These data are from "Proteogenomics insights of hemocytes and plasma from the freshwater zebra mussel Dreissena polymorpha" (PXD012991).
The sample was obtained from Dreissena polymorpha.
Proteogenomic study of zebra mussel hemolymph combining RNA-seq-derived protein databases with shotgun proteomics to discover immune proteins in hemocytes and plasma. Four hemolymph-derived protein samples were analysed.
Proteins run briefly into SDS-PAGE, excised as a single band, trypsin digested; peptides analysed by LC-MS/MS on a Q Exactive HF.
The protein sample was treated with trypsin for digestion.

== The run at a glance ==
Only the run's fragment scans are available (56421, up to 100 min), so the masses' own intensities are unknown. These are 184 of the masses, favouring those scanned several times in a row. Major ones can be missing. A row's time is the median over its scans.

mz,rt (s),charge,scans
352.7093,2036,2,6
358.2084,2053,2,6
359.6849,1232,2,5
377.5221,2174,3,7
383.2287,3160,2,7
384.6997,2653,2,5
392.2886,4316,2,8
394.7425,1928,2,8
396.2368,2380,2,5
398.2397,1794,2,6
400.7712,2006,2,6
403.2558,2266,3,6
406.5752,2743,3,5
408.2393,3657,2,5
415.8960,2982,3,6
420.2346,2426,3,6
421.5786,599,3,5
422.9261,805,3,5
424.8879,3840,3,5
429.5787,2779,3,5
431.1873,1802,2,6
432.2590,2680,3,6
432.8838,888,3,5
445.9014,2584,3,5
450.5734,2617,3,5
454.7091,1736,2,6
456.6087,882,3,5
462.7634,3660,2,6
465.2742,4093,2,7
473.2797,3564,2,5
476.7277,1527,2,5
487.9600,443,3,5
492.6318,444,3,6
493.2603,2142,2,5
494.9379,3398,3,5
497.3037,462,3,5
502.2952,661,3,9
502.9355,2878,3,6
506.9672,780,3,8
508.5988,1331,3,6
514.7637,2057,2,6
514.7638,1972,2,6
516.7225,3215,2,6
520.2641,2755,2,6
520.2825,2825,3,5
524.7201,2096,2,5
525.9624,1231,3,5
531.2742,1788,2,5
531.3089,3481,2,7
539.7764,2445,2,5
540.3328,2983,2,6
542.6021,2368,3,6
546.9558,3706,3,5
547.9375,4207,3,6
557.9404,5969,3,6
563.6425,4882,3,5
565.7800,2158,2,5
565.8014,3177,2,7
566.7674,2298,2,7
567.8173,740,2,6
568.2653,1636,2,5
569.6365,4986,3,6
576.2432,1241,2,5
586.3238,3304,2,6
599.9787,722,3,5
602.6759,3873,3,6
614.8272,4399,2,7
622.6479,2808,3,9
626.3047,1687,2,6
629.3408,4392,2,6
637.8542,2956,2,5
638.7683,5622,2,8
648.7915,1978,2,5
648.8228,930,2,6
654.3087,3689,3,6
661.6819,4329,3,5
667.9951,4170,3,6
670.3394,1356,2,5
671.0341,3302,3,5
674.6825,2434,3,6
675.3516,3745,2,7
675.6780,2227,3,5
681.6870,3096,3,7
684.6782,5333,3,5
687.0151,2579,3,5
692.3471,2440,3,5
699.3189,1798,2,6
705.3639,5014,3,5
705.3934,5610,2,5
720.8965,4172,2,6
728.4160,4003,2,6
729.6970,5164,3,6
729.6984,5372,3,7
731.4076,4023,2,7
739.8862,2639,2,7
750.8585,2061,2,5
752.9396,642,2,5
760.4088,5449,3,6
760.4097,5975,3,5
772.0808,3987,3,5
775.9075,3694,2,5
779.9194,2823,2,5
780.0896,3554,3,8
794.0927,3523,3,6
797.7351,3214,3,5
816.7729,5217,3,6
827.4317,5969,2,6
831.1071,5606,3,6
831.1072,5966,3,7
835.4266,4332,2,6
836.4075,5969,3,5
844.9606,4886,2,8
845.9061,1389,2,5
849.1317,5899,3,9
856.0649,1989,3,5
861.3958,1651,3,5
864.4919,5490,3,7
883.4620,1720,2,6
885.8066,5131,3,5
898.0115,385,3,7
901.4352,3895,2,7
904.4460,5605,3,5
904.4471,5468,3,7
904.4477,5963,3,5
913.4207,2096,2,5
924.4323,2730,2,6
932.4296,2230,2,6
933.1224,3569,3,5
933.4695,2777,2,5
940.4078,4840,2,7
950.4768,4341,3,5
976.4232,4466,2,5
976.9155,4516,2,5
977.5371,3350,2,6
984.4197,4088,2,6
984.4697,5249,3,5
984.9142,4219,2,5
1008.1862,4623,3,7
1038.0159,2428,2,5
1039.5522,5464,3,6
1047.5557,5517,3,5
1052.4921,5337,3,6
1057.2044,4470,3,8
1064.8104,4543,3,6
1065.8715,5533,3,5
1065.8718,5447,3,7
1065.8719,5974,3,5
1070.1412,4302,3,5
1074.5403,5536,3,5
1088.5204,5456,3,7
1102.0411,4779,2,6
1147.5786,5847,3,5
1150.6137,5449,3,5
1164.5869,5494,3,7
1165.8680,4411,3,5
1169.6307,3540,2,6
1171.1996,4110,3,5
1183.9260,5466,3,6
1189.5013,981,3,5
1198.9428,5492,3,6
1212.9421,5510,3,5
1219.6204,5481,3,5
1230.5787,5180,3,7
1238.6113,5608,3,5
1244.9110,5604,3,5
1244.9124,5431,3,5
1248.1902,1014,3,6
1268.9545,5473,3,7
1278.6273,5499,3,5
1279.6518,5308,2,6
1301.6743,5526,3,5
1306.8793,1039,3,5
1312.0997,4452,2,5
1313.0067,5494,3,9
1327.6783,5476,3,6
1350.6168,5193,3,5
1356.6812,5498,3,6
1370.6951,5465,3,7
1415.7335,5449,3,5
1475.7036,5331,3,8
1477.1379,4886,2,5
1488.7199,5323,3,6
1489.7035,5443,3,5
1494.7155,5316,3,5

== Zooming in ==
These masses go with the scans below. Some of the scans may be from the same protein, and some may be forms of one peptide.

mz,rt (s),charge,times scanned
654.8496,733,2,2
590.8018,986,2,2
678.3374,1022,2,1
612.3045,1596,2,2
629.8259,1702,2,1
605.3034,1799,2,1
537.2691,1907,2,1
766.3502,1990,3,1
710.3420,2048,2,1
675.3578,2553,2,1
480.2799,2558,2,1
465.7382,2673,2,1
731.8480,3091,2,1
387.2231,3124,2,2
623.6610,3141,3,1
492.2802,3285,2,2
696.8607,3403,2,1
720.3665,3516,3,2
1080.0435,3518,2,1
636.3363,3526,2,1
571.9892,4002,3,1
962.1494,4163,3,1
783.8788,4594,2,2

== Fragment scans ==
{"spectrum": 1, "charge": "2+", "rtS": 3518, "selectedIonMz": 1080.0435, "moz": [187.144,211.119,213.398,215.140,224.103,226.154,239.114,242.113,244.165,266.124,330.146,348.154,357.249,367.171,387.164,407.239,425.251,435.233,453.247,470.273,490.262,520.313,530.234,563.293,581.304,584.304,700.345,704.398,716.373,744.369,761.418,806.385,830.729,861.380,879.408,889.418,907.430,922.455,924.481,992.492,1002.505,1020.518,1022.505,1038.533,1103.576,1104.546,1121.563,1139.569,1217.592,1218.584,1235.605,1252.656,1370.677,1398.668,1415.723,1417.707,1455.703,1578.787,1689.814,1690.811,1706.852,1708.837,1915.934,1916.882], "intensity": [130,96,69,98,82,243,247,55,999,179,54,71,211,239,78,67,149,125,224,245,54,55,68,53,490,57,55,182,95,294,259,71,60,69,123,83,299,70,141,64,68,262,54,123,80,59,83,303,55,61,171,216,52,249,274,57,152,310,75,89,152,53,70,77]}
Assignments: 244.17 (y2 +PK) | 357.25 (y3 +L) | 520.31 (y4 +Y) | 704.40 (y6 +PS) | 761.42 (y7 +G) | 924.48 (y8 +Y) | 1038.53 (y9 +N) | 1139.57 (y10 +T) | 1252.66 (y11 +I) | 1415.72 (y12 +Y) | 1578.79 (y13 +Y) | 1706.85 (y14 +Q) | 922.46 (y15^2+ +H) | 215.14 (b2 +TI) | 453.25 (b4 +TH) | 581.30 (b5 +Q) | 744.37 (b6 +Y) | 907.43 (b7 +Y) | 1020.52 (b8 +I) | 1121.56 (b9 +T) | 1235.61 (b10 +N) | 1398.67 (b11 +Y) | 1455.70 (b12 +G) | 1915.93 (b16) | 226.15 (y2-18) | 1689.81 (y14-17) | 435.23 (b4-18) | 563.29 (b5-18) | 889.42 (b7-18) | 1002.51 (b8-18) | 1104.55 (b9-17) | 1217.59 (b10-18) | 1218.58 (b10-17) | 187.14 (a2) | 425.25 (a4) | 716.37 (a6) | 1370.68 (a11) | 211.12 (internal TH-28) | 224.10 (internal GPS-18) | 239.11 (internal TH) | 242.11 (internal GPS) | 266.12 (internal HQ) | 330.15 (internal PSY-18) | 348.15 (internal PSY) | 367.17 (internal THQ) | 530.23 (internal THQY) | 1690.81 (y14-17 M+1)
Likeliest peptide: TITHQYYITNYGPSYLPK
How sure: high, 99%

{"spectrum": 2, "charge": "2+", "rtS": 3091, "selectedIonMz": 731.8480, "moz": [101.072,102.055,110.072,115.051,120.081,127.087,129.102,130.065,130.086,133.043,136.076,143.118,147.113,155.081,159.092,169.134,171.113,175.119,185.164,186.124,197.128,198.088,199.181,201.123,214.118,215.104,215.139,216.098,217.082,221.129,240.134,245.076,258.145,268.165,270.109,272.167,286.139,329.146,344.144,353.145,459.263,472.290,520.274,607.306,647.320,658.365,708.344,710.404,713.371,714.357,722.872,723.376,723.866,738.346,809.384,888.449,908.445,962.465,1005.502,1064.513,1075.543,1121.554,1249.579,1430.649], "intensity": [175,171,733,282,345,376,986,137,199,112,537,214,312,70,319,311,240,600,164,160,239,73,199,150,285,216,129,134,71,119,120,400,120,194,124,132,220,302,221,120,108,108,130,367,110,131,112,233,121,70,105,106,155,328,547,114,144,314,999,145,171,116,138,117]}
Assignments: 147.11 (y1 +K) | 520.27 (y5) | 607.31 (y6 +S) | 738.35 (y7 +M) | 809.38 (y8 +A) | 908.45 (y9 +V) | 1005.50 (y10 +P) | 1249.58 (y12 +DE) | 115.05 (b1 +[Carbamyl]-A) | 214.12 (b2 +V) | 329.15 (b3 +D) | 129.10 (y1-18) | 130.09 (y1-17) | 258.15 (y2-17) | 186.12 (a2) | 268.17 (internal PVA) | 344.14 (internal VDE) | 101.07 (imm Q) | 102.06 (imm E)
Likeliest peptide: [Carbamyl]-AVDEPVAMSSTGQK
How sure: medium, 80%

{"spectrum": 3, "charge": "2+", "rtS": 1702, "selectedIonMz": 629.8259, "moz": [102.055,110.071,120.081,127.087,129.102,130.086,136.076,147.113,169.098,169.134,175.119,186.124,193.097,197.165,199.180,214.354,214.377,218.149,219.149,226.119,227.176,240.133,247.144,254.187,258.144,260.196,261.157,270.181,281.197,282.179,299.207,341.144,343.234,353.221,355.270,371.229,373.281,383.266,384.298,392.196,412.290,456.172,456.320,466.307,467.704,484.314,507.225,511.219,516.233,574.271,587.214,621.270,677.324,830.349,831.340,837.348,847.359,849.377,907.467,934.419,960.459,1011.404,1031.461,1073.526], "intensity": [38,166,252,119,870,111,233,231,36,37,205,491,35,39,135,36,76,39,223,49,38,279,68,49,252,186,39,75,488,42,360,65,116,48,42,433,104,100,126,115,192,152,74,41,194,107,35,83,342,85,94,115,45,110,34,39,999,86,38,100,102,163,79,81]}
Assignments: 147.11 (y1 +K) | 261.16 (y2 +N) | 392.20 (y3 +M) | 507.23 (y4 +D) | 621.27 (y5 +N) | 847.36 (y7 +PE) | 960.46 (y8 +I) | 1073.53 (y9 +L) | 186.12 (b2 +GK) | 299.21 (b3 +L) | 412.29 (b4 +I) | 129.10 (y1-18) | 130.09 (y1-17) | 830.35 (y7-17) | 169.10 (b2-17) | 281.20 (b3-18) | 282.18 (b3-17) | 384.30 (a4) | 341.14 (internal PEN) | 355.27 (internal KLI) | 456.17 (internal PEND) | 587.21 (internal PENDM) | 102.06 (imm E)
Likeliest peptide: GKLIPENDMNK
How sure: high, 99%

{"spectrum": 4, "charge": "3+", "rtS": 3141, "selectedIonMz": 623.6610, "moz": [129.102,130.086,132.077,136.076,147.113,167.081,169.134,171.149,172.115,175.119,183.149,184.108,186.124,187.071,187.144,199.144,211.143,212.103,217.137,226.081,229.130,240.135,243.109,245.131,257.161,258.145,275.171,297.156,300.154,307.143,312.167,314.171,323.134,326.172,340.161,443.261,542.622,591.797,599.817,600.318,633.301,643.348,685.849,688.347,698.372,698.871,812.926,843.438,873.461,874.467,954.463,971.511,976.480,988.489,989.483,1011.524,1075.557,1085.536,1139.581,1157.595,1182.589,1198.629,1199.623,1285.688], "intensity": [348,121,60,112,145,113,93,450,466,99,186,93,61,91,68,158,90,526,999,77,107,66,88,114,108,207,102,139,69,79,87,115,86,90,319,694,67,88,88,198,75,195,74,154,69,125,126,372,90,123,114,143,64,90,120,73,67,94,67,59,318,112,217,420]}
Assignments: 147.11 (y1 +K) | 275.17 (y2 +Q) | 443.26 (y4 +PA) | 976.48 (y8) | 1075.56 (y9 +V) | 1285.69 (y11 +PI) | 643.35 (y11^2+) | 812.93 (y14^2+ +PNQ) | 245.13 (b2 +MI) | 129.10 (y1-18) | 130.09 (y1-17) | 257.16 (y2-18) | 258.15 (y2-17) | 698.37 (y12-18^2+) | 698.87 (y12-17^2+) | 217.14 (a2) | 297.16 (internal PAQ) | 340.16 (internal PNQ)
Likeliest peptide: MIPNQPIVFRDDPAQK
How sure: fairly high, 90%

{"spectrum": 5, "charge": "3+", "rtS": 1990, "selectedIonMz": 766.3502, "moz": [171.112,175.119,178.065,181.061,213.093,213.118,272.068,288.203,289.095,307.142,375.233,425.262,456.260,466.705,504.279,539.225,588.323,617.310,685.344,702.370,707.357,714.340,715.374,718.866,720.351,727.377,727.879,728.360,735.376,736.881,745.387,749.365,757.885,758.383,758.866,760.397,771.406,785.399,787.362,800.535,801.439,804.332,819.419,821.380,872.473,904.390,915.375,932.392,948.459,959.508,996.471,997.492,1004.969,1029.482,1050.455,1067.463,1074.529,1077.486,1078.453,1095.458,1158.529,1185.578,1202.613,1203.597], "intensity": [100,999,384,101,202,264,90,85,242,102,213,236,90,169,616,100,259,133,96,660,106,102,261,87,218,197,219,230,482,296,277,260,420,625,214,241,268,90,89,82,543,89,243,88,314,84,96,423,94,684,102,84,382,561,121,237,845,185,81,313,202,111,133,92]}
Assignments: 175.12 (y1 +R) | 288.20 (y2 +L) | 425.26 (y3 +H) | 588.32 (y4 +Y) | 702.37 (y5 +N) | 801.44 (y6 +V) | 872.47 (y7 +A) | 959.51 (y8 +S) | 1074.53 (y9 +D) | 1202.61 (y10 +Q) | 1004.97 (y16^2+) | 289.10 (b2 +C[Carbamidomethyl]Q) | 804.33 (b6) | 932.39 (b7 +Q) | 466.71 (b7^2+) | 1095.46 (b8 +Y) | 685.34 (y5-17) | 1185.58 (y10-17) | 996.47 (y16-17^2+) | 272.07 (b2-17) | 915.38 (b7-17) | 539.23 (b8-18^2+) | 904.39 (a7) | 1067.46 (a8) | 171.11 (internal AV)
Likeliest peptide: C[Carbamidomethyl]QTEREQYQDSAVNYHLR
How sure: high, 99%

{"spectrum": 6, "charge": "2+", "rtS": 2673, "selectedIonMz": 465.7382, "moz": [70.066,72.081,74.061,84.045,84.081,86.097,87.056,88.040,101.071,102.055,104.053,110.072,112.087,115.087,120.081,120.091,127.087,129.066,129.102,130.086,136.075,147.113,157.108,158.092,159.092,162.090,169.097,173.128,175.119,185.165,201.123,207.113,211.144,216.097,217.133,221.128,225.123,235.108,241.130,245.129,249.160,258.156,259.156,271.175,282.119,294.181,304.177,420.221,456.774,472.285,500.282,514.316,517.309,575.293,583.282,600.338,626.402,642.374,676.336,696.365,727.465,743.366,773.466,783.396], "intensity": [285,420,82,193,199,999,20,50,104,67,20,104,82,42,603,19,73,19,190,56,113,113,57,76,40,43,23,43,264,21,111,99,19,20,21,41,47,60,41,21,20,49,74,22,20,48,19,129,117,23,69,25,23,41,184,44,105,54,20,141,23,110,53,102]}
Assignments: 175.12 (y1 +R) | 420.22 (y4 +SSA) | 583.28 (y5 +Y) | 696.37 (y6 +L) | 783.40 (y7 +S) | 235.11 (b2 +FS) | 157.11 (y1-18) | 158.09 (y1-17) | 207.11 (a2) | 173.13 (internal SL-28) | 201.12 (internal SL) | 86.10 (imm L/I) | 112.09 (imm R-17) | 120.08 (imm F) | 136.08 (imm Y)
Likeliest peptide: FSLYSSAR
How sure: fairly high, 85%

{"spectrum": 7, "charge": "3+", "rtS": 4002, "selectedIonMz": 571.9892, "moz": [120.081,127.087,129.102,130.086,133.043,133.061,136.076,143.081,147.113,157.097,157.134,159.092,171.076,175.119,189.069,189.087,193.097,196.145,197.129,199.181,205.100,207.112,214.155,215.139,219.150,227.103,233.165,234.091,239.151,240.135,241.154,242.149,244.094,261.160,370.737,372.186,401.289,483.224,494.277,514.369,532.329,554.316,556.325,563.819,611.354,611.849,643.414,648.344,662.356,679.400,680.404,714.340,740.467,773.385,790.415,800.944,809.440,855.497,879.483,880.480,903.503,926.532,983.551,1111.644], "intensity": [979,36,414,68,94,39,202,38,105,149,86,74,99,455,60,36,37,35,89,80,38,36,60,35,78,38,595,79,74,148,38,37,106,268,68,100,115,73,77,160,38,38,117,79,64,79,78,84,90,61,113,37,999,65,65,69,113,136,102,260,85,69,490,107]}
Assignments: 175.12 (y1 +R) | 401.29 (y3 +LL) | 514.37 (y4 +I) | 643.41 (y5 +E) | 740.47 (y6 +P) | 370.74 (y6^2+) | 855.50 (y7 +D) | 926.53 (y8 +A) | 983.55 (y9 +G) | 1111.64 (y10 +K) | 556.33 (y10^2+) | 800.94 (y14^2+) | 261.16 (b2 +IF) | 611.35 (y11-18^2+) | 611.85 (y11-17^2+) | 233.17 (a2) | 227.10 (internal PE) | 244.09 (internal DQ) | 372.19 (internal DQK) | 120.08 (imm F)
Likeliest peptide: IFVDQKGADPEILLR
How sure: high, 99%

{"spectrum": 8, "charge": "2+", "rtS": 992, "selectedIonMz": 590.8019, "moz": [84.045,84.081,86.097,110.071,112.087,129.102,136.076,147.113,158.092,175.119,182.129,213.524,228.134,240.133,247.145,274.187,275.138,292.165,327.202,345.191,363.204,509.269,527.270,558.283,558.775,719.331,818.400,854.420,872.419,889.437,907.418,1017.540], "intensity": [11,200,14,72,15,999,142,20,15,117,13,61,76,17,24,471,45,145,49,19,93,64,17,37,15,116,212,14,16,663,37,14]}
Assignments: 175.12 (y1 +R) | 274.19 (y2 +V) | 719.33 (y6) | 818.40 (y7 +V) | 889.44 (y8 +A) | 1017.54 (y9 +K) | 509.27 (y9^2+) | 292.17 (b2 +YK) | 363.20 (b3 +A) | 907.42 (b8) | 158.09 (y1-17) | 275.14 (b2-17) | 345.19 (b3-18) | 84.05 (imm E-18) | 84.08 (imm K-17) | 112.09 (imm R-17) | 136.08 (imm Y)
Likeliest peptide: YKAVENSDVR
How sure: high, 99%

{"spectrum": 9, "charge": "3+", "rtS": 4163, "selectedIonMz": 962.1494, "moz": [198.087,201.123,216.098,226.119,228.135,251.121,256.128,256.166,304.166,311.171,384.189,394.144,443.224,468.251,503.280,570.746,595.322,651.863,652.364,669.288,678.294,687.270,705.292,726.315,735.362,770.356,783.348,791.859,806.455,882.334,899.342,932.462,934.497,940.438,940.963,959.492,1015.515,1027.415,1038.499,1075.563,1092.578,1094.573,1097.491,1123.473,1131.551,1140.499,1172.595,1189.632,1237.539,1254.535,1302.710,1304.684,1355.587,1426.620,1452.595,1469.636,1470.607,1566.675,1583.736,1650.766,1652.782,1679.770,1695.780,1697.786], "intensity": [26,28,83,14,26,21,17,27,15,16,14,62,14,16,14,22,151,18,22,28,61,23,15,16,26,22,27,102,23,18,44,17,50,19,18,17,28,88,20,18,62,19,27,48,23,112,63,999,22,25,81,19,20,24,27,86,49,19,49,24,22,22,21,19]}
Assignments: 304.17 (y2 +ER) | 806.46 (y6) | 934.50 (y7 +Q) | 503.28 (y8^2+ +A) | 1092.58 (y9 +S) | 1189.63 (y10 +P) | 595.32 (y10^2+) | 1302.71 (y11 +L) | 651.86 (y11^2+) | 687.27 (b6) | 899.34 (b8 +PD) | 1027.42 (b9 +Q) | 1140.50 (b10 +I) | 570.75 (b10^2+) | 1254.54 (b11 +N) | 1355.59 (b12 +T) | 678.29 (b12^2+) | 1469.64 (b13 +N) | 791.86 (b14^2+ +L) | 1695.78 (b15 +L) | 940.44 (b17^2+ +PS) | 1075.56 (y9-17) | 1172.60 (y10-17) | 882.33 (b8-17) | 1123.47 (b10-17) | 669.29 (b12-18^2+) | 1452.60 (b13-17) | 726.32 (b13-18^2+) | 783.35 (b14-17^2+) | 198.09 (internal NT-18) | 216.10 (internal NT) | 228.14 (internal IN) | 256.13 (internal PSA) | 384.19 (internal PSAQ) | 443.22 (internal INTN) | 652.36 (y11^2+ M+1)
Likeliest peptide: [Carbamyl]-AADDDRPDQINTNLLPSAQFNKLER
How sure: medium, 75%

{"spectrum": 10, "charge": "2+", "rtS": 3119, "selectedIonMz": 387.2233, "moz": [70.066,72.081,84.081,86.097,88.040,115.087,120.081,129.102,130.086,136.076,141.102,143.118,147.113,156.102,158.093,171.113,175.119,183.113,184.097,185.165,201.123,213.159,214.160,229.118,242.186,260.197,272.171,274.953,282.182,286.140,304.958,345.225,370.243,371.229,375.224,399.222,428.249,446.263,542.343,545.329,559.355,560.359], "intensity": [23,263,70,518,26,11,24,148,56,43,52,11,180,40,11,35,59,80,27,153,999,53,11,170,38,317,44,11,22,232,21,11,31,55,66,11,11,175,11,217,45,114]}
Assignments: none
Likeliest peptide: none found

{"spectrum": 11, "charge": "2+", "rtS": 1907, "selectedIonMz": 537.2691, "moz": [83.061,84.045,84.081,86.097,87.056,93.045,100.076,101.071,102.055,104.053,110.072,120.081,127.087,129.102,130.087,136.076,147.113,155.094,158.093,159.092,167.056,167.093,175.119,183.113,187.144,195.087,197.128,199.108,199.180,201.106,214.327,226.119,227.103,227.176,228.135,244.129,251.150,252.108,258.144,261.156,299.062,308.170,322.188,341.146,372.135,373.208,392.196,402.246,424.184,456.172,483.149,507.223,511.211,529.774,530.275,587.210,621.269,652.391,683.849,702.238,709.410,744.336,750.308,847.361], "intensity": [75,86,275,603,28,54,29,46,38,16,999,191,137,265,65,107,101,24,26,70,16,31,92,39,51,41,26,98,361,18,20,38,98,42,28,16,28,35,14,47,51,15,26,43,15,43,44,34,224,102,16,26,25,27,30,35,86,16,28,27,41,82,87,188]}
Compared with scan 3, this peptide measures about 185.11 Da lighter. Shared peaks include scan 3's y1, y2, y3, y4, y5 and y7. Shifted by that mass: that scan's b4 to 227.18 (b2 here).
Assignments: 147.11 (y1 +K) | 261.16 (y2 +N) | 392.20 (y3 +M) | 507.22 (y4 +D) | 621.27 (y5 +N) | 750.31 (y6 +E) | 847.36 (y7 +P) | 424.18 (y7^2+) | 227.18 (b2 +LI) | 129.10 (y1-18) | 130.09 (y1-17) | 244.13 (y2-17) | 199.18 (a2) | 341.15 (internal PEN) | 456.17 (internal PEND) | 587.21 (internal PENDM) | 84.05 (imm E-18) | 84.08 (imm K-17) | 86.10 (imm L/I) | 87.06 (imm N) | 102.06 (imm E) | 104.05 (imm M)
Likeliest peptide: LIPENDMNK
How sure: high, 99%

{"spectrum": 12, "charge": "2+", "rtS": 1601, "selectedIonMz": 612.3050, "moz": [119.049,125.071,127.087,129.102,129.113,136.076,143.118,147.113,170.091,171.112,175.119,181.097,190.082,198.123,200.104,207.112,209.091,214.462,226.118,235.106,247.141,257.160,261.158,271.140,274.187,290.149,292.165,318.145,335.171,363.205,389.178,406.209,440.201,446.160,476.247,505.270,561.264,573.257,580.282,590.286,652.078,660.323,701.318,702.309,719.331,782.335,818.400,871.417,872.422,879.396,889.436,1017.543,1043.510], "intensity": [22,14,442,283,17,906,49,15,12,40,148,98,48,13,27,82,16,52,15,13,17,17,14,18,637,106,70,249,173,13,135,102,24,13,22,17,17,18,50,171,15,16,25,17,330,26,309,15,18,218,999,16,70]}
Against scan 8, this peptide measures about 43.01 Da heavier. The peaks in common include scan 8's y1, y2, y6, y7 and y8. Shifted by that mass: scan 8's b2 to 335.17, b3 to 406.21.
Assignments: 175.12 (y1 +R) | 274.19 (y2 +V) | 476.25 (y4 +SD) | 590.29 (y5 +N) | 719.33 (y6 +E) | 818.40 (y7 +V) | 889.44 (y8 +A) | 335.17 (b2 +YK[Carbamyl]) | 406.21 (b3 +A) | 257.16 (y2-17) | 573.26 (y5-17) | 701.32 (y6-18) | 702.31 (y6-17) | 1043.51 (y9-17) | 318.15 (b2-17) | 389.18 (b3-17) | 143.12 (internal AV-28) | 171.11 (internal AV) | 129.11 (imm R) | 136.08 (imm Y)
Likeliest peptide: YK[Carbamyl]AVENSDVR
How sure: fairly high, 90%

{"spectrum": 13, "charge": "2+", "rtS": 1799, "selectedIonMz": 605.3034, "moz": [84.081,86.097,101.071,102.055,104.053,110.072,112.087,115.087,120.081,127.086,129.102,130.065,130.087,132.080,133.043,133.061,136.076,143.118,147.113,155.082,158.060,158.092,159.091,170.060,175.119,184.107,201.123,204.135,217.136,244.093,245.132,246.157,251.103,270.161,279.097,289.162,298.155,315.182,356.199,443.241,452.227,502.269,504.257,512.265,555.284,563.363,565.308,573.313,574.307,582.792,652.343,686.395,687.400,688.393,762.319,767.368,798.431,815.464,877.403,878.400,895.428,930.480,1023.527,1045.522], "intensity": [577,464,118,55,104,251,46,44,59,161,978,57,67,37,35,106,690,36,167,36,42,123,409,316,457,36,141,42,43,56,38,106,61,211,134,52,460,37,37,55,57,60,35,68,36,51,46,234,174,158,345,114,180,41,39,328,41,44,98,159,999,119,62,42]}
Assignments: 175.12 (y1 +R) | 289.16 (y2 +N) | 452.23 (y3 +Y) | 565.31 (y4 +L) | 652.34 (y5 +S) | 767.37 (y6 +D) | 895.43 (y7 +Q) | 1023.53 (y8 +K) | 512.27 (y8^2+) | 315.18 (b2 +WK) | 443.24 (b3 +Q) | 158.09 (y1-17) | 878.40 (y7-17) | 298.16 (b2-17) | 201.12 (internal SL) | 244.09 (internal QD) | 84.08 (imm K-17) | 86.10 (imm L/I) | 101.07 (imm Q) | 112.09 (imm R-17) | 136.08 (imm Y) | 159.09 (imm W)
Likeliest peptide: WKQDSLYNR
How sure: high, 99%

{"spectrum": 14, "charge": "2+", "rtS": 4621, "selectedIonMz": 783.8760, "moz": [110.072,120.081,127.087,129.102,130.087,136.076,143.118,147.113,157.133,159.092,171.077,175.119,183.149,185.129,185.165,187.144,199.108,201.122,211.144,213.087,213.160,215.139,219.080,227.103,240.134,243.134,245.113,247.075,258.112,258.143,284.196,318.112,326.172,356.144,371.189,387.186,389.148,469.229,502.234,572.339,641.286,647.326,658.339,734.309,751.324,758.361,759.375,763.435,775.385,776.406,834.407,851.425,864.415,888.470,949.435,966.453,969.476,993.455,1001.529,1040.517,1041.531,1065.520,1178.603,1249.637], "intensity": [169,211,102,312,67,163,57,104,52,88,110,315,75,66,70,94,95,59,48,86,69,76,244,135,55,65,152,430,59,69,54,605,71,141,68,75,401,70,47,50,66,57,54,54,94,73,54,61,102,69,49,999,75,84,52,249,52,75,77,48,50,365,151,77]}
Assignments: 175.12 (y1 +R) | 641.29 (y5) | 851.43 (y7 +PI) | 966.45 (y8 +D) | 1065.52 (y9 +V) | 1178.60 (y10 +I) | 1249.64 (y11 +A) | 247.08 (b2 +DM) | 318.11 (b3 +A) | 389.15 (b4 +A) | 502.23 (b5 +I) | 834.41 (y7-17) | 949.44 (y8-17) | 219.08 (a2) | 157.13 (internal AI-28) | 183.15 (internal PI-28) | 185.13 (internal AI) | 185.17 (internal IV-28) | 201.12 (internal IS) | 211.14 (internal PI) | 213.09 (internal DP) | 213.16 (internal IV) | 284.20 (internal AIV) | 326.17 (internal DPI) | 136.08 (imm Y)
Likeliest peptide: DMAAIVDPISYTDR
How sure: high, 99%

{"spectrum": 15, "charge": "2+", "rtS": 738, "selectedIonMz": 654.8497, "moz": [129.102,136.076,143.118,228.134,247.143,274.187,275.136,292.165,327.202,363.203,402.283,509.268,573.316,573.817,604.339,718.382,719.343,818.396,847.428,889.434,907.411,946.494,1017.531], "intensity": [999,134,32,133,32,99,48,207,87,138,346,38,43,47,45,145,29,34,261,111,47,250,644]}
Relative to scan 8, this peptide measures about 128.10 Da heavier. Shared peaks include that scan's b2, b3 and b8. Shifted by that mass, divided by the ion's charge: that scan's y2 to 402.28 (y3 here), y6 to 847.43 (y7 here), y7 to 946.49 (y8 here), y8 to 1017.53 (y9 here), y9^2+ to 573.32 (y10^2+ here).
Assignments: 402.28 (y3 +VRK) | 604.34 (y5 +SD) | 718.38 (y6 +N) | 847.43 (y7 +E) | 946.49 (y8 +V) | 1017.53 (y9 +A) | 509.27 (y9^2+) | 573.32 (y10^2+ +K) | 292.17 (b2 +YK) | 363.20 (b3 +A) | 907.41 (b8) | 129.10 (y1-18) | 275.14 (b2-17) | 136.08 (imm Y) | 573.82 (y10^2+ M+1)
Likeliest peptide: YKAVENSDVRK
How sure: high, 99%

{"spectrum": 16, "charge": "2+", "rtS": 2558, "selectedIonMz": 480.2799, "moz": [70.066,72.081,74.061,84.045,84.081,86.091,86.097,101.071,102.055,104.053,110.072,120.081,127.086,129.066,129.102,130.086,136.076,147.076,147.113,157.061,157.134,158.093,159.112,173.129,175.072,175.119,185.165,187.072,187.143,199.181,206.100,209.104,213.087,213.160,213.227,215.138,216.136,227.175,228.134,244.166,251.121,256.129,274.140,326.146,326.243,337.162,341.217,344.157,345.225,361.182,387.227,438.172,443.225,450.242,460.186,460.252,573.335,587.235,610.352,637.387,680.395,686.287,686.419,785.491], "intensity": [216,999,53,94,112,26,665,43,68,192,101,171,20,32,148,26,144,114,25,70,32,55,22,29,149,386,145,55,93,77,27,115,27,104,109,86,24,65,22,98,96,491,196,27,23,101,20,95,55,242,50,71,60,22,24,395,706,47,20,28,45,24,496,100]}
Assignments: 175.12 (y1 +R) | 361.18 (y3 +GE) | 460.25 (y4 +V) | 573.34 (y5 +L) | 686.42 (y6 +I) | 785.49 (y7 +V) | 175.07 (b2 +SS) | 274.14 (b3 +V) | 387.23 (b4 +I) | 158.09 (y1-17) | 344.16 (y3-17) | 443.23 (y4-17) | 157.06 (b2-18) | 256.13 (b3-18) | 147.08 (a2) | 185.17 (internal VI-28) | 187.07 (internal GE) | 199.18 (internal IL-28) | 213.16 (internal VI) | 227.18 (internal IL) | 326.24 (internal VIL) | 72.08 (imm V) | 84.05 (imm E-18) | 86.10 (imm L/I) | 102.06 (imm E)
Likeliest peptide: SSVILVGER
How sure: high, 99%

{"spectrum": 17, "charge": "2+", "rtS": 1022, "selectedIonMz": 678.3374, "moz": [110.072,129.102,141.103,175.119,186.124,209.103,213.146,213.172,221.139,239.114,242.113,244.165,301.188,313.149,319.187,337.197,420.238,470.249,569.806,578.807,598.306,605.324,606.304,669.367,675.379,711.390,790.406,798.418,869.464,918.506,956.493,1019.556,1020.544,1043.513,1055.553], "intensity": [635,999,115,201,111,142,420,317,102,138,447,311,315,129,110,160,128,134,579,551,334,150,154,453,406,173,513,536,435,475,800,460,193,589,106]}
Assignments: 175.12 (y1 +R) | 470.25 (y4 +ASH) | 598.31 (y5 +Q) | 711.39 (y6 +I) | 798.42 (y7 +S) | 869.46 (y8 +A) | 956.49 (y9 +S) | 1043.51 (y10 +S) | 606.30 (y12^2+ +PA) | 242.11 (b3 +SGP) | 313.15 (b4 +A) | 110.07 (imm H)
Likeliest peptide: SGPASSASIQASHR
How sure: high, 99%
Probable co-eluting peptide: KAHTKDGLGFGPK (2+, m/z 678.38): 244.17 (y2) | 301.19 (y3) | 337.20 (b3) | 675.38 (y7) | 790.41 (y8) | 918.51 (y9) | 1019.56 (y10)

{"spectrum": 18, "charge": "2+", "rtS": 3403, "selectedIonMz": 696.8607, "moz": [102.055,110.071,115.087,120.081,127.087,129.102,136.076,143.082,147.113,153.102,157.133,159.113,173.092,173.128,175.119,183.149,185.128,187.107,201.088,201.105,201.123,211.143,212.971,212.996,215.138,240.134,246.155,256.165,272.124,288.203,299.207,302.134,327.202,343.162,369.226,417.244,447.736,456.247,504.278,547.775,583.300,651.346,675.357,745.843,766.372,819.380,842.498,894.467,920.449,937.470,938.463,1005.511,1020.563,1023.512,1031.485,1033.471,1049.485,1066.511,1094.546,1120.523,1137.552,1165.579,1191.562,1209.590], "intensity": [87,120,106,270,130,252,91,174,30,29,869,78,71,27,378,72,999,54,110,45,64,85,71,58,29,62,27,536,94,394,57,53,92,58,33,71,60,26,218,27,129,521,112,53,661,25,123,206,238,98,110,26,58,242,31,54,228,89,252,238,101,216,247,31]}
Assignments: 175.12 (y1 +R) | 288.20 (y2 +I) | 417.24 (y3 +E) | 504.28 (y4 +S) | 651.35 (y5 +F) | 766.37 (y6 +D) | 937.47 (y7 +K[Carbamyl]) | 1066.51 (y8 +E) | 1137.55 (y9 +A) | 185.13 (b2 +AL) | 256.17 (b3 +A) | 327.20 (b4 +A) | 456.25 (b5 +E) | 920.45 (y7-17) | 1049.49 (y8-17) | 1120.52 (y9-17) | 1191.56 (y10-17) | 157.13 (a2) | 299.21 (a4) | 115.09 (internal AA-28) | 143.08 (internal AA) | 173.09 (internal AE-28) | 201.09 (internal AE) | 272.12 (internal AAE) | 102.06 (imm E) | 120.08 (imm F)
Likeliest peptide: ALAAEK[Carbamyl]DFSEIR
How sure: fairly high, 90%

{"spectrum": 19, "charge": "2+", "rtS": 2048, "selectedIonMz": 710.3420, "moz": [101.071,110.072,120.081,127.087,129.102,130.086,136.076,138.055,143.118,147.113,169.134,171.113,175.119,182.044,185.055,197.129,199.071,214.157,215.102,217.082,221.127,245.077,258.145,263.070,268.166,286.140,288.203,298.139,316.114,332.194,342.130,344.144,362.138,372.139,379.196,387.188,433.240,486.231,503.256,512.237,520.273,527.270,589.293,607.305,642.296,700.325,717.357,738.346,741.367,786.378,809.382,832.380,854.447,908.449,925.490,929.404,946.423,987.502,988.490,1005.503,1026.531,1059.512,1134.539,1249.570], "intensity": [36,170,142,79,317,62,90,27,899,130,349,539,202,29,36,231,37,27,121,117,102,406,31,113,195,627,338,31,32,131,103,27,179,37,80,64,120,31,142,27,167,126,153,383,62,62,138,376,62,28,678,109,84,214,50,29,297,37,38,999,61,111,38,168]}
Assignments: 147.11 (y1 +K) | 332.19 (y3 +GQ) | 433.24 (y4 +T) | 520.27 (y5 +S) | 607.31 (y6 +S) | 738.35 (y7 +M) | 809.38 (y8 +A) | 908.45 (y9 +V) | 1005.50 (y10 +P) | 503.26 (y10^2+) | 1134.54 (y11 +E) | 1249.57 (y12 +D) | 171.11 (b2 +AV) | 286.14 (b3 +D) | 512.24 (b5 +EP) | 129.10 (y1-18) | 130.09 (y1-17) | 589.29 (y6-18) | 987.50 (y10-18) | 143.12 (a2) | 258.15 (a3) | 169.13 (internal PV-28) | 197.13 (internal PV) | 217.08 (internal DE-28) | 245.08 (internal DE) | 268.17 (internal PVA) | 342.13 (internal DEP) | 344.14 (internal VDE) | 101.07 (imm Q)
Likeliest peptide: AVDEPVAMSSTGQK
How sure: high, 99%
Probable co-eluting peptide: VDM[Oxidation]INDQGEDIR (2+, m/z 710.82): 175.12 (y1) | 215.10 (b2) | 288.20 (y2) | 362.14 (b3) | 717.36 (y6) | 832.38 (y7) | 946.42 (y8) | 1059.51 (y9)

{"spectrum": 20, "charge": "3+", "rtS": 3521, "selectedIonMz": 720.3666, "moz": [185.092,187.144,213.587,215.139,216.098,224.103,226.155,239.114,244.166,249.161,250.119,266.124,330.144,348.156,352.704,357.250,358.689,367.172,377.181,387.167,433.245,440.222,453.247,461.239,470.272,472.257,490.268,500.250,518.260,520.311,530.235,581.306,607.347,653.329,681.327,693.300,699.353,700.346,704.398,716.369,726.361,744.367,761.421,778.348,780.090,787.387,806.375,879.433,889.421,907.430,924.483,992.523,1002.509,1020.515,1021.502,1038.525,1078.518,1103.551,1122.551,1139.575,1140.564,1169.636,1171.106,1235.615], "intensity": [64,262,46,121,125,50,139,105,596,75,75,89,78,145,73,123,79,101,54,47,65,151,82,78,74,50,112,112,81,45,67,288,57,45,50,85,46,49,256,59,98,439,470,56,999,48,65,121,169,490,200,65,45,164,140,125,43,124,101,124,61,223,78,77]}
Same neutral mass as scan 1, at another charge and at about the same time. Shared peaks include scan 1's y2, y3, y4, y6, y7, y8, y9 and y10.
Assignments: 244.17 (y2 +PK) | 357.25 (y3 +L) | 520.31 (y4 +Y) | 607.35 (y5 +S) | 704.40 (y6 +P) | 352.70 (y6^2+) | 761.42 (y7 +G) | 924.48 (y8 +Y) | 1038.53 (y9 +N) | 1139.58 (y10 +T) | 215.14 (b2 +TI) | 453.25 (b4 +TH) | 581.31 (b5 +Q) | 744.37 (b6 +Y) | 907.43 (b7 +Y) | 1020.52 (b8 +I) | 1235.62 (b10 +TN) | 226.16 (y2-18) | 1021.50 (y9-17) | 1122.55 (y10-17) | 699.35 (y12-18^2+) | 726.36 (b6-18) | 889.42 (b7-18) | 1002.51 (b8-18) | 1103.55 (b9-18) | 187.14 (a2) | 716.37 (a6) | 879.43 (a7) | 992.52 (a8) | 185.09 (internal PS) | 216.10 (internal TN) | 239.11 (internal TH) | 266.12 (internal HQ) | 330.14 (internal PSY-18) | 348.16 (internal PSY) | 367.17 (internal THQ) | 461.24 (internal PSYL) | 530.24 (internal THQY)
Likeliest peptide: TITHQYYITNYGPSYLPK
How sure: high, 99%

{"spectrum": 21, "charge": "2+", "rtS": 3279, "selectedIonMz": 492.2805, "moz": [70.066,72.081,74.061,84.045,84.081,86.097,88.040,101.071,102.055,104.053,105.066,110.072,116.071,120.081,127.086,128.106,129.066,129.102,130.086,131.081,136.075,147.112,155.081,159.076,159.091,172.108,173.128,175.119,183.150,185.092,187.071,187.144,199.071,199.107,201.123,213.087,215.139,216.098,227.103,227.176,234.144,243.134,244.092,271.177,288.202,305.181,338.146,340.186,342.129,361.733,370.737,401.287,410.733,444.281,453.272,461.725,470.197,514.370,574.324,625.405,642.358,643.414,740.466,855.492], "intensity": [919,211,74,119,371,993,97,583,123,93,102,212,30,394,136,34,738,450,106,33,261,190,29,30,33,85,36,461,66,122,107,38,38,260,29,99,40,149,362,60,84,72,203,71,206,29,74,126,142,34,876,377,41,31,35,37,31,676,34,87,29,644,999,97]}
Compared with scan 7, this peptide measures about 730.40 Da lighter. Shared peaks include scan 7's y1, y3, y4, y5, y6, y6^2+ and y7.
Assignments: 175.12 (y1 +R) | 288.20 (y2 +L) | 401.29 (y3 +L) | 514.37 (y4 +I) | 643.41 (y5 +E) | 740.47 (y6 +P) | 370.74 (y6^2+) | 855.49 (y7 +D) | 129.07 (b2 +GA) | 244.09 (b3 +D) | 271.18 (y2-17) | 625.41 (y5-18) | 361.73 (y6-18^2+) | 101.07 (a2) | 216.10 (a3) | 159.08 (internal AD-28) | 185.09 (internal DP-28) | 187.07 (internal AD) | 199.11 (internal PE-28) | 213.09 (internal DP) | 215.14 (internal EI-28) | 227.10 (internal PE) | 227.18 (internal IL) | 243.13 (internal EI) | 340.19 (internal PEI) | 342.13 (internal DPE) | 453.27 (internal PEIL) | 70.07 (imm P) | 84.05 (imm E-18) | 86.10 (imm L/I) | 88.04 (imm D) | 102.06 (imm E)
Likeliest peptide: GADPEILLR
How sure: high, 99%

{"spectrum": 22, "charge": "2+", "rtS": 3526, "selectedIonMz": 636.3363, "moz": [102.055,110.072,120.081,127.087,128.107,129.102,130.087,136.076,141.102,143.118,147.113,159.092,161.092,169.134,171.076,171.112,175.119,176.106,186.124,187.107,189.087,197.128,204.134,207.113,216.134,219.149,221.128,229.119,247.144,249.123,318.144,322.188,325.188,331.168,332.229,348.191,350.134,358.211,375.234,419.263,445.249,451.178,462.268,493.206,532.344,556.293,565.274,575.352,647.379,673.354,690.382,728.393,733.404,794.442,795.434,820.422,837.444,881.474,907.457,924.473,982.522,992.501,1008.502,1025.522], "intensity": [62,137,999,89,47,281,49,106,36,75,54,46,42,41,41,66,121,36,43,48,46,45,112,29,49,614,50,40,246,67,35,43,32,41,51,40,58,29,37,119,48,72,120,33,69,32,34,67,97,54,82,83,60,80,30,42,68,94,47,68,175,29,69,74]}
Assignments: 147.11 (y1 +K) | 204.13 (y2 +G) | 375.23 (y3 +K[Carbamyl]) | 462.27 (y4 +S) | 575.35 (y5 +I) | 690.38 (y6 +D) | 837.44 (y7 +F) | 924.47 (y8 +S) | 1025.52 (y9 +T) | 247.14 (b2 +VF) | 348.19 (b3 +T) | 129.10 (y1-18) | 130.09 (y1-17) | 186.12 (y2-18) | 187.11 (y2-17) | 358.21 (y3-17) | 673.35 (y6-17) | 820.42 (y7-17) | 907.46 (y8-17) | 1008.50 (y9-17) | 219.15 (a2) | 161.09 (internal TS-28) | 171.08 (internal TS-18) | 189.09 (internal TS) | 221.13 (internal FT-28) | 229.12 (internal DI) | 249.12 (internal FT) | 350.13 (internal SFD) | 120.08 (imm F)
Likeliest peptide: VFTSFDISK[Carbamyl]GK
How sure: fairly high, 85%

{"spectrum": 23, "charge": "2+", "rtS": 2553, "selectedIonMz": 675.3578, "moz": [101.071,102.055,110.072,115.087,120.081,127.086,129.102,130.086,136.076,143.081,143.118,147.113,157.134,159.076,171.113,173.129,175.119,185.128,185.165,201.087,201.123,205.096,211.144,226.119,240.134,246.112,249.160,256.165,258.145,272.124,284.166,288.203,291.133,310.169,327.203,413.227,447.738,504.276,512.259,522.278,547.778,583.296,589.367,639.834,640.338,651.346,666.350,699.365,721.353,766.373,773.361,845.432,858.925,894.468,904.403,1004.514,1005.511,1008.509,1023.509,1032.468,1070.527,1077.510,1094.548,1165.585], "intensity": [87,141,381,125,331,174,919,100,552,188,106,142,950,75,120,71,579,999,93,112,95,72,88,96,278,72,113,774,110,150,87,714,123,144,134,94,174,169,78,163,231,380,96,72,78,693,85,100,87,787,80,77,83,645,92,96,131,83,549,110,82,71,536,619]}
Relative to scan 18, the neutral mass is about 43.01 Da lighter. The peaks in common include scan 18's b2, b3, b4, y1, y2, y4, y5 and y6. Shifted by that mass: that scan's y7 to 894.47, y8 to 1023.51, y9 to 1094.55.
Assignments: 175.12 (y1 +R) | 288.20 (y2 +I) | 504.28 (y4 +SE) | 651.35 (y5 +F) | 766.37 (y6 +D) | 894.47 (y7 +K) | 447.74 (y7^2+) | 1023.51 (y8 +E) | 512.26 (y8^2+) | 1094.55 (y9 +A) | 547.78 (y9^2+) | 1165.59 (y10 +A) | 583.30 (y10^2+) | 639.83 (y11^2+ +L) | 185.13 (b2 +AL) | 256.17 (b3 +A) | 327.20 (b4 +A) | 699.37 (b7 +EKD) | 157.13 (a2) | 666.35 (precursor-18^2+) | 115.09 (internal AA-28) | 143.08 (internal AA) | 201.09 (internal AE) | 240.13 (internal EK-18) | 258.15 (internal EK) | 272.12 (internal AAE) | 102.06 (imm E) | 120.08 (imm F) | 640.34 (y11^2+ M+1)
Likeliest peptide: ALAAEKDFSEIR
How sure: high, 99%

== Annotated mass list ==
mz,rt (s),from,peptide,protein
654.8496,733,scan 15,YKAVENSDVRK,Integrin alpha third immunoglobulin-like domain-containing protein (A0A9D3Y2B4)
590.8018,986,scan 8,YKAVENSDVR,Integrin alpha third immunoglobulin-like domain-containing protein (A0A9D3Y2B4)
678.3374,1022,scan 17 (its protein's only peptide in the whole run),SGPASSASIQASHR,Dual serine/threonine and tyrosine protein kinase (A0A9D4EEC8) (rests on one peptide)
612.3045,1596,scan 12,YK[Carbamyl]AVENSDVR,Integrin alpha third immunoglobulin-like domain-containing protein (A0A9D3Y2B4)
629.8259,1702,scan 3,GKLIPENDMNK,Integrin alpha third immunoglobulin-like domain-containing protein (A0A9D3Y2B4)
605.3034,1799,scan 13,WKQDSLYNR,Integrin alpha third immunoglobulin-like domain-containing protein (A0A9D3Y2B4)
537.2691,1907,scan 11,LIPENDMNK,Integrin alpha third immunoglobulin-like domain-containing protein (A0A9D3Y2B4)
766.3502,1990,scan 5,C[Carbamidomethyl]QTEREQYQDSAVNYHLR,NADH dehydrogenase [ubiquinone] 1 beta subcomplex subunit 10 (A0A9D4RBX6)
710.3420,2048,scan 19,AVDEPVAMSSTGQK,Integrin alpha third immunoglobulin-like domain-containing protein (A0A9D3Y2B4)
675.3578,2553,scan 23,ALAAEKDFSEIR,Integrin alpha third immunoglobulin-like domain-containing protein (A0A9D3Y2B4)
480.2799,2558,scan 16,SSVILVGER,Integrin alpha third immunoglobulin-like domain-containing protein (A0A9D3Y2B4)
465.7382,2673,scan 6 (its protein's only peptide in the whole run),FSLYSSAR,Nucleoporin Nup133/Nup155-like C-terminal domain-containing protein (A0A9D4R583) (rests on one peptide)
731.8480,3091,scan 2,[Carbamyl]-AVDEPVAMSSTGQK (uncertain),"Integrin alpha third immunoglobulin-like domain-containing protein (A0A9D3Y2B4), if the peptide is right"
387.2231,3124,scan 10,unknown,-
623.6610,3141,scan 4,MIPNQPIVFRDDPAQK,Uncharacterized protein (A0A9D4RMP5)
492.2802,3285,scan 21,GADPEILLR,Uncharacterized protein (A0A9D4RMP5)
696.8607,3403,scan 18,ALAAEK[Carbamyl]DFSEIR,Integrin alpha third immunoglobulin-like domain-containing protein (A0A9D3Y2B4)
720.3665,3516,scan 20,TITHQYYITNYGPSYLPK,Integrin alpha third immunoglobulin-like domain-containing protein (A0A9D3Y2B4)
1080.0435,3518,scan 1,TITHQYYITNYGPSYLPK,Integrin alpha third immunoglobulin-like domain-containing protein (A0A9D3Y2B4)
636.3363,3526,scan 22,VFTSFDISK[Carbamyl]GK,Integrin alpha third immunoglobulin-like domain-containing protein (A0A9D3Y2B4)
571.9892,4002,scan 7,IFVDQKGADPEILLR,Uncharacterized protein (A0A9D4RMP5)
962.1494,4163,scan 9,[Carbamyl]-AADDDRPDQINTNLLPSAQFNKLER (uncertain),"NADH dehydrogenase [ubiquinone] 1 beta subcomplex subunit 10 (A0A9D4RBX6), if the peptide is right"
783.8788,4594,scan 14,DMAAIVDPISYTDR,Uncharacterized protein (A0A9D4RMP5)

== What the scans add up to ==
- Scans 1, 3, 8, 11, 12, 13, 15, 16, 18, 19, 20, 22 and 23: 10 peptides of Integrin alpha third immunoglobulin-like domain-containing protein (DPMN_191444, A0A9D3Y2B4). These scans cover residues 15-23, 95-114, 165-193, 257-270, 311-322 and 407-415 of its 445 residues. Scan 2 may belong here too.
- Scans 4, 7, 14 and 21: 4 peptides of Uncharacterized protein (DPMN_035212, A0A9D4RMP5). These scans cover residues 631-646, 660-674 and 775-788 of its 986 residues.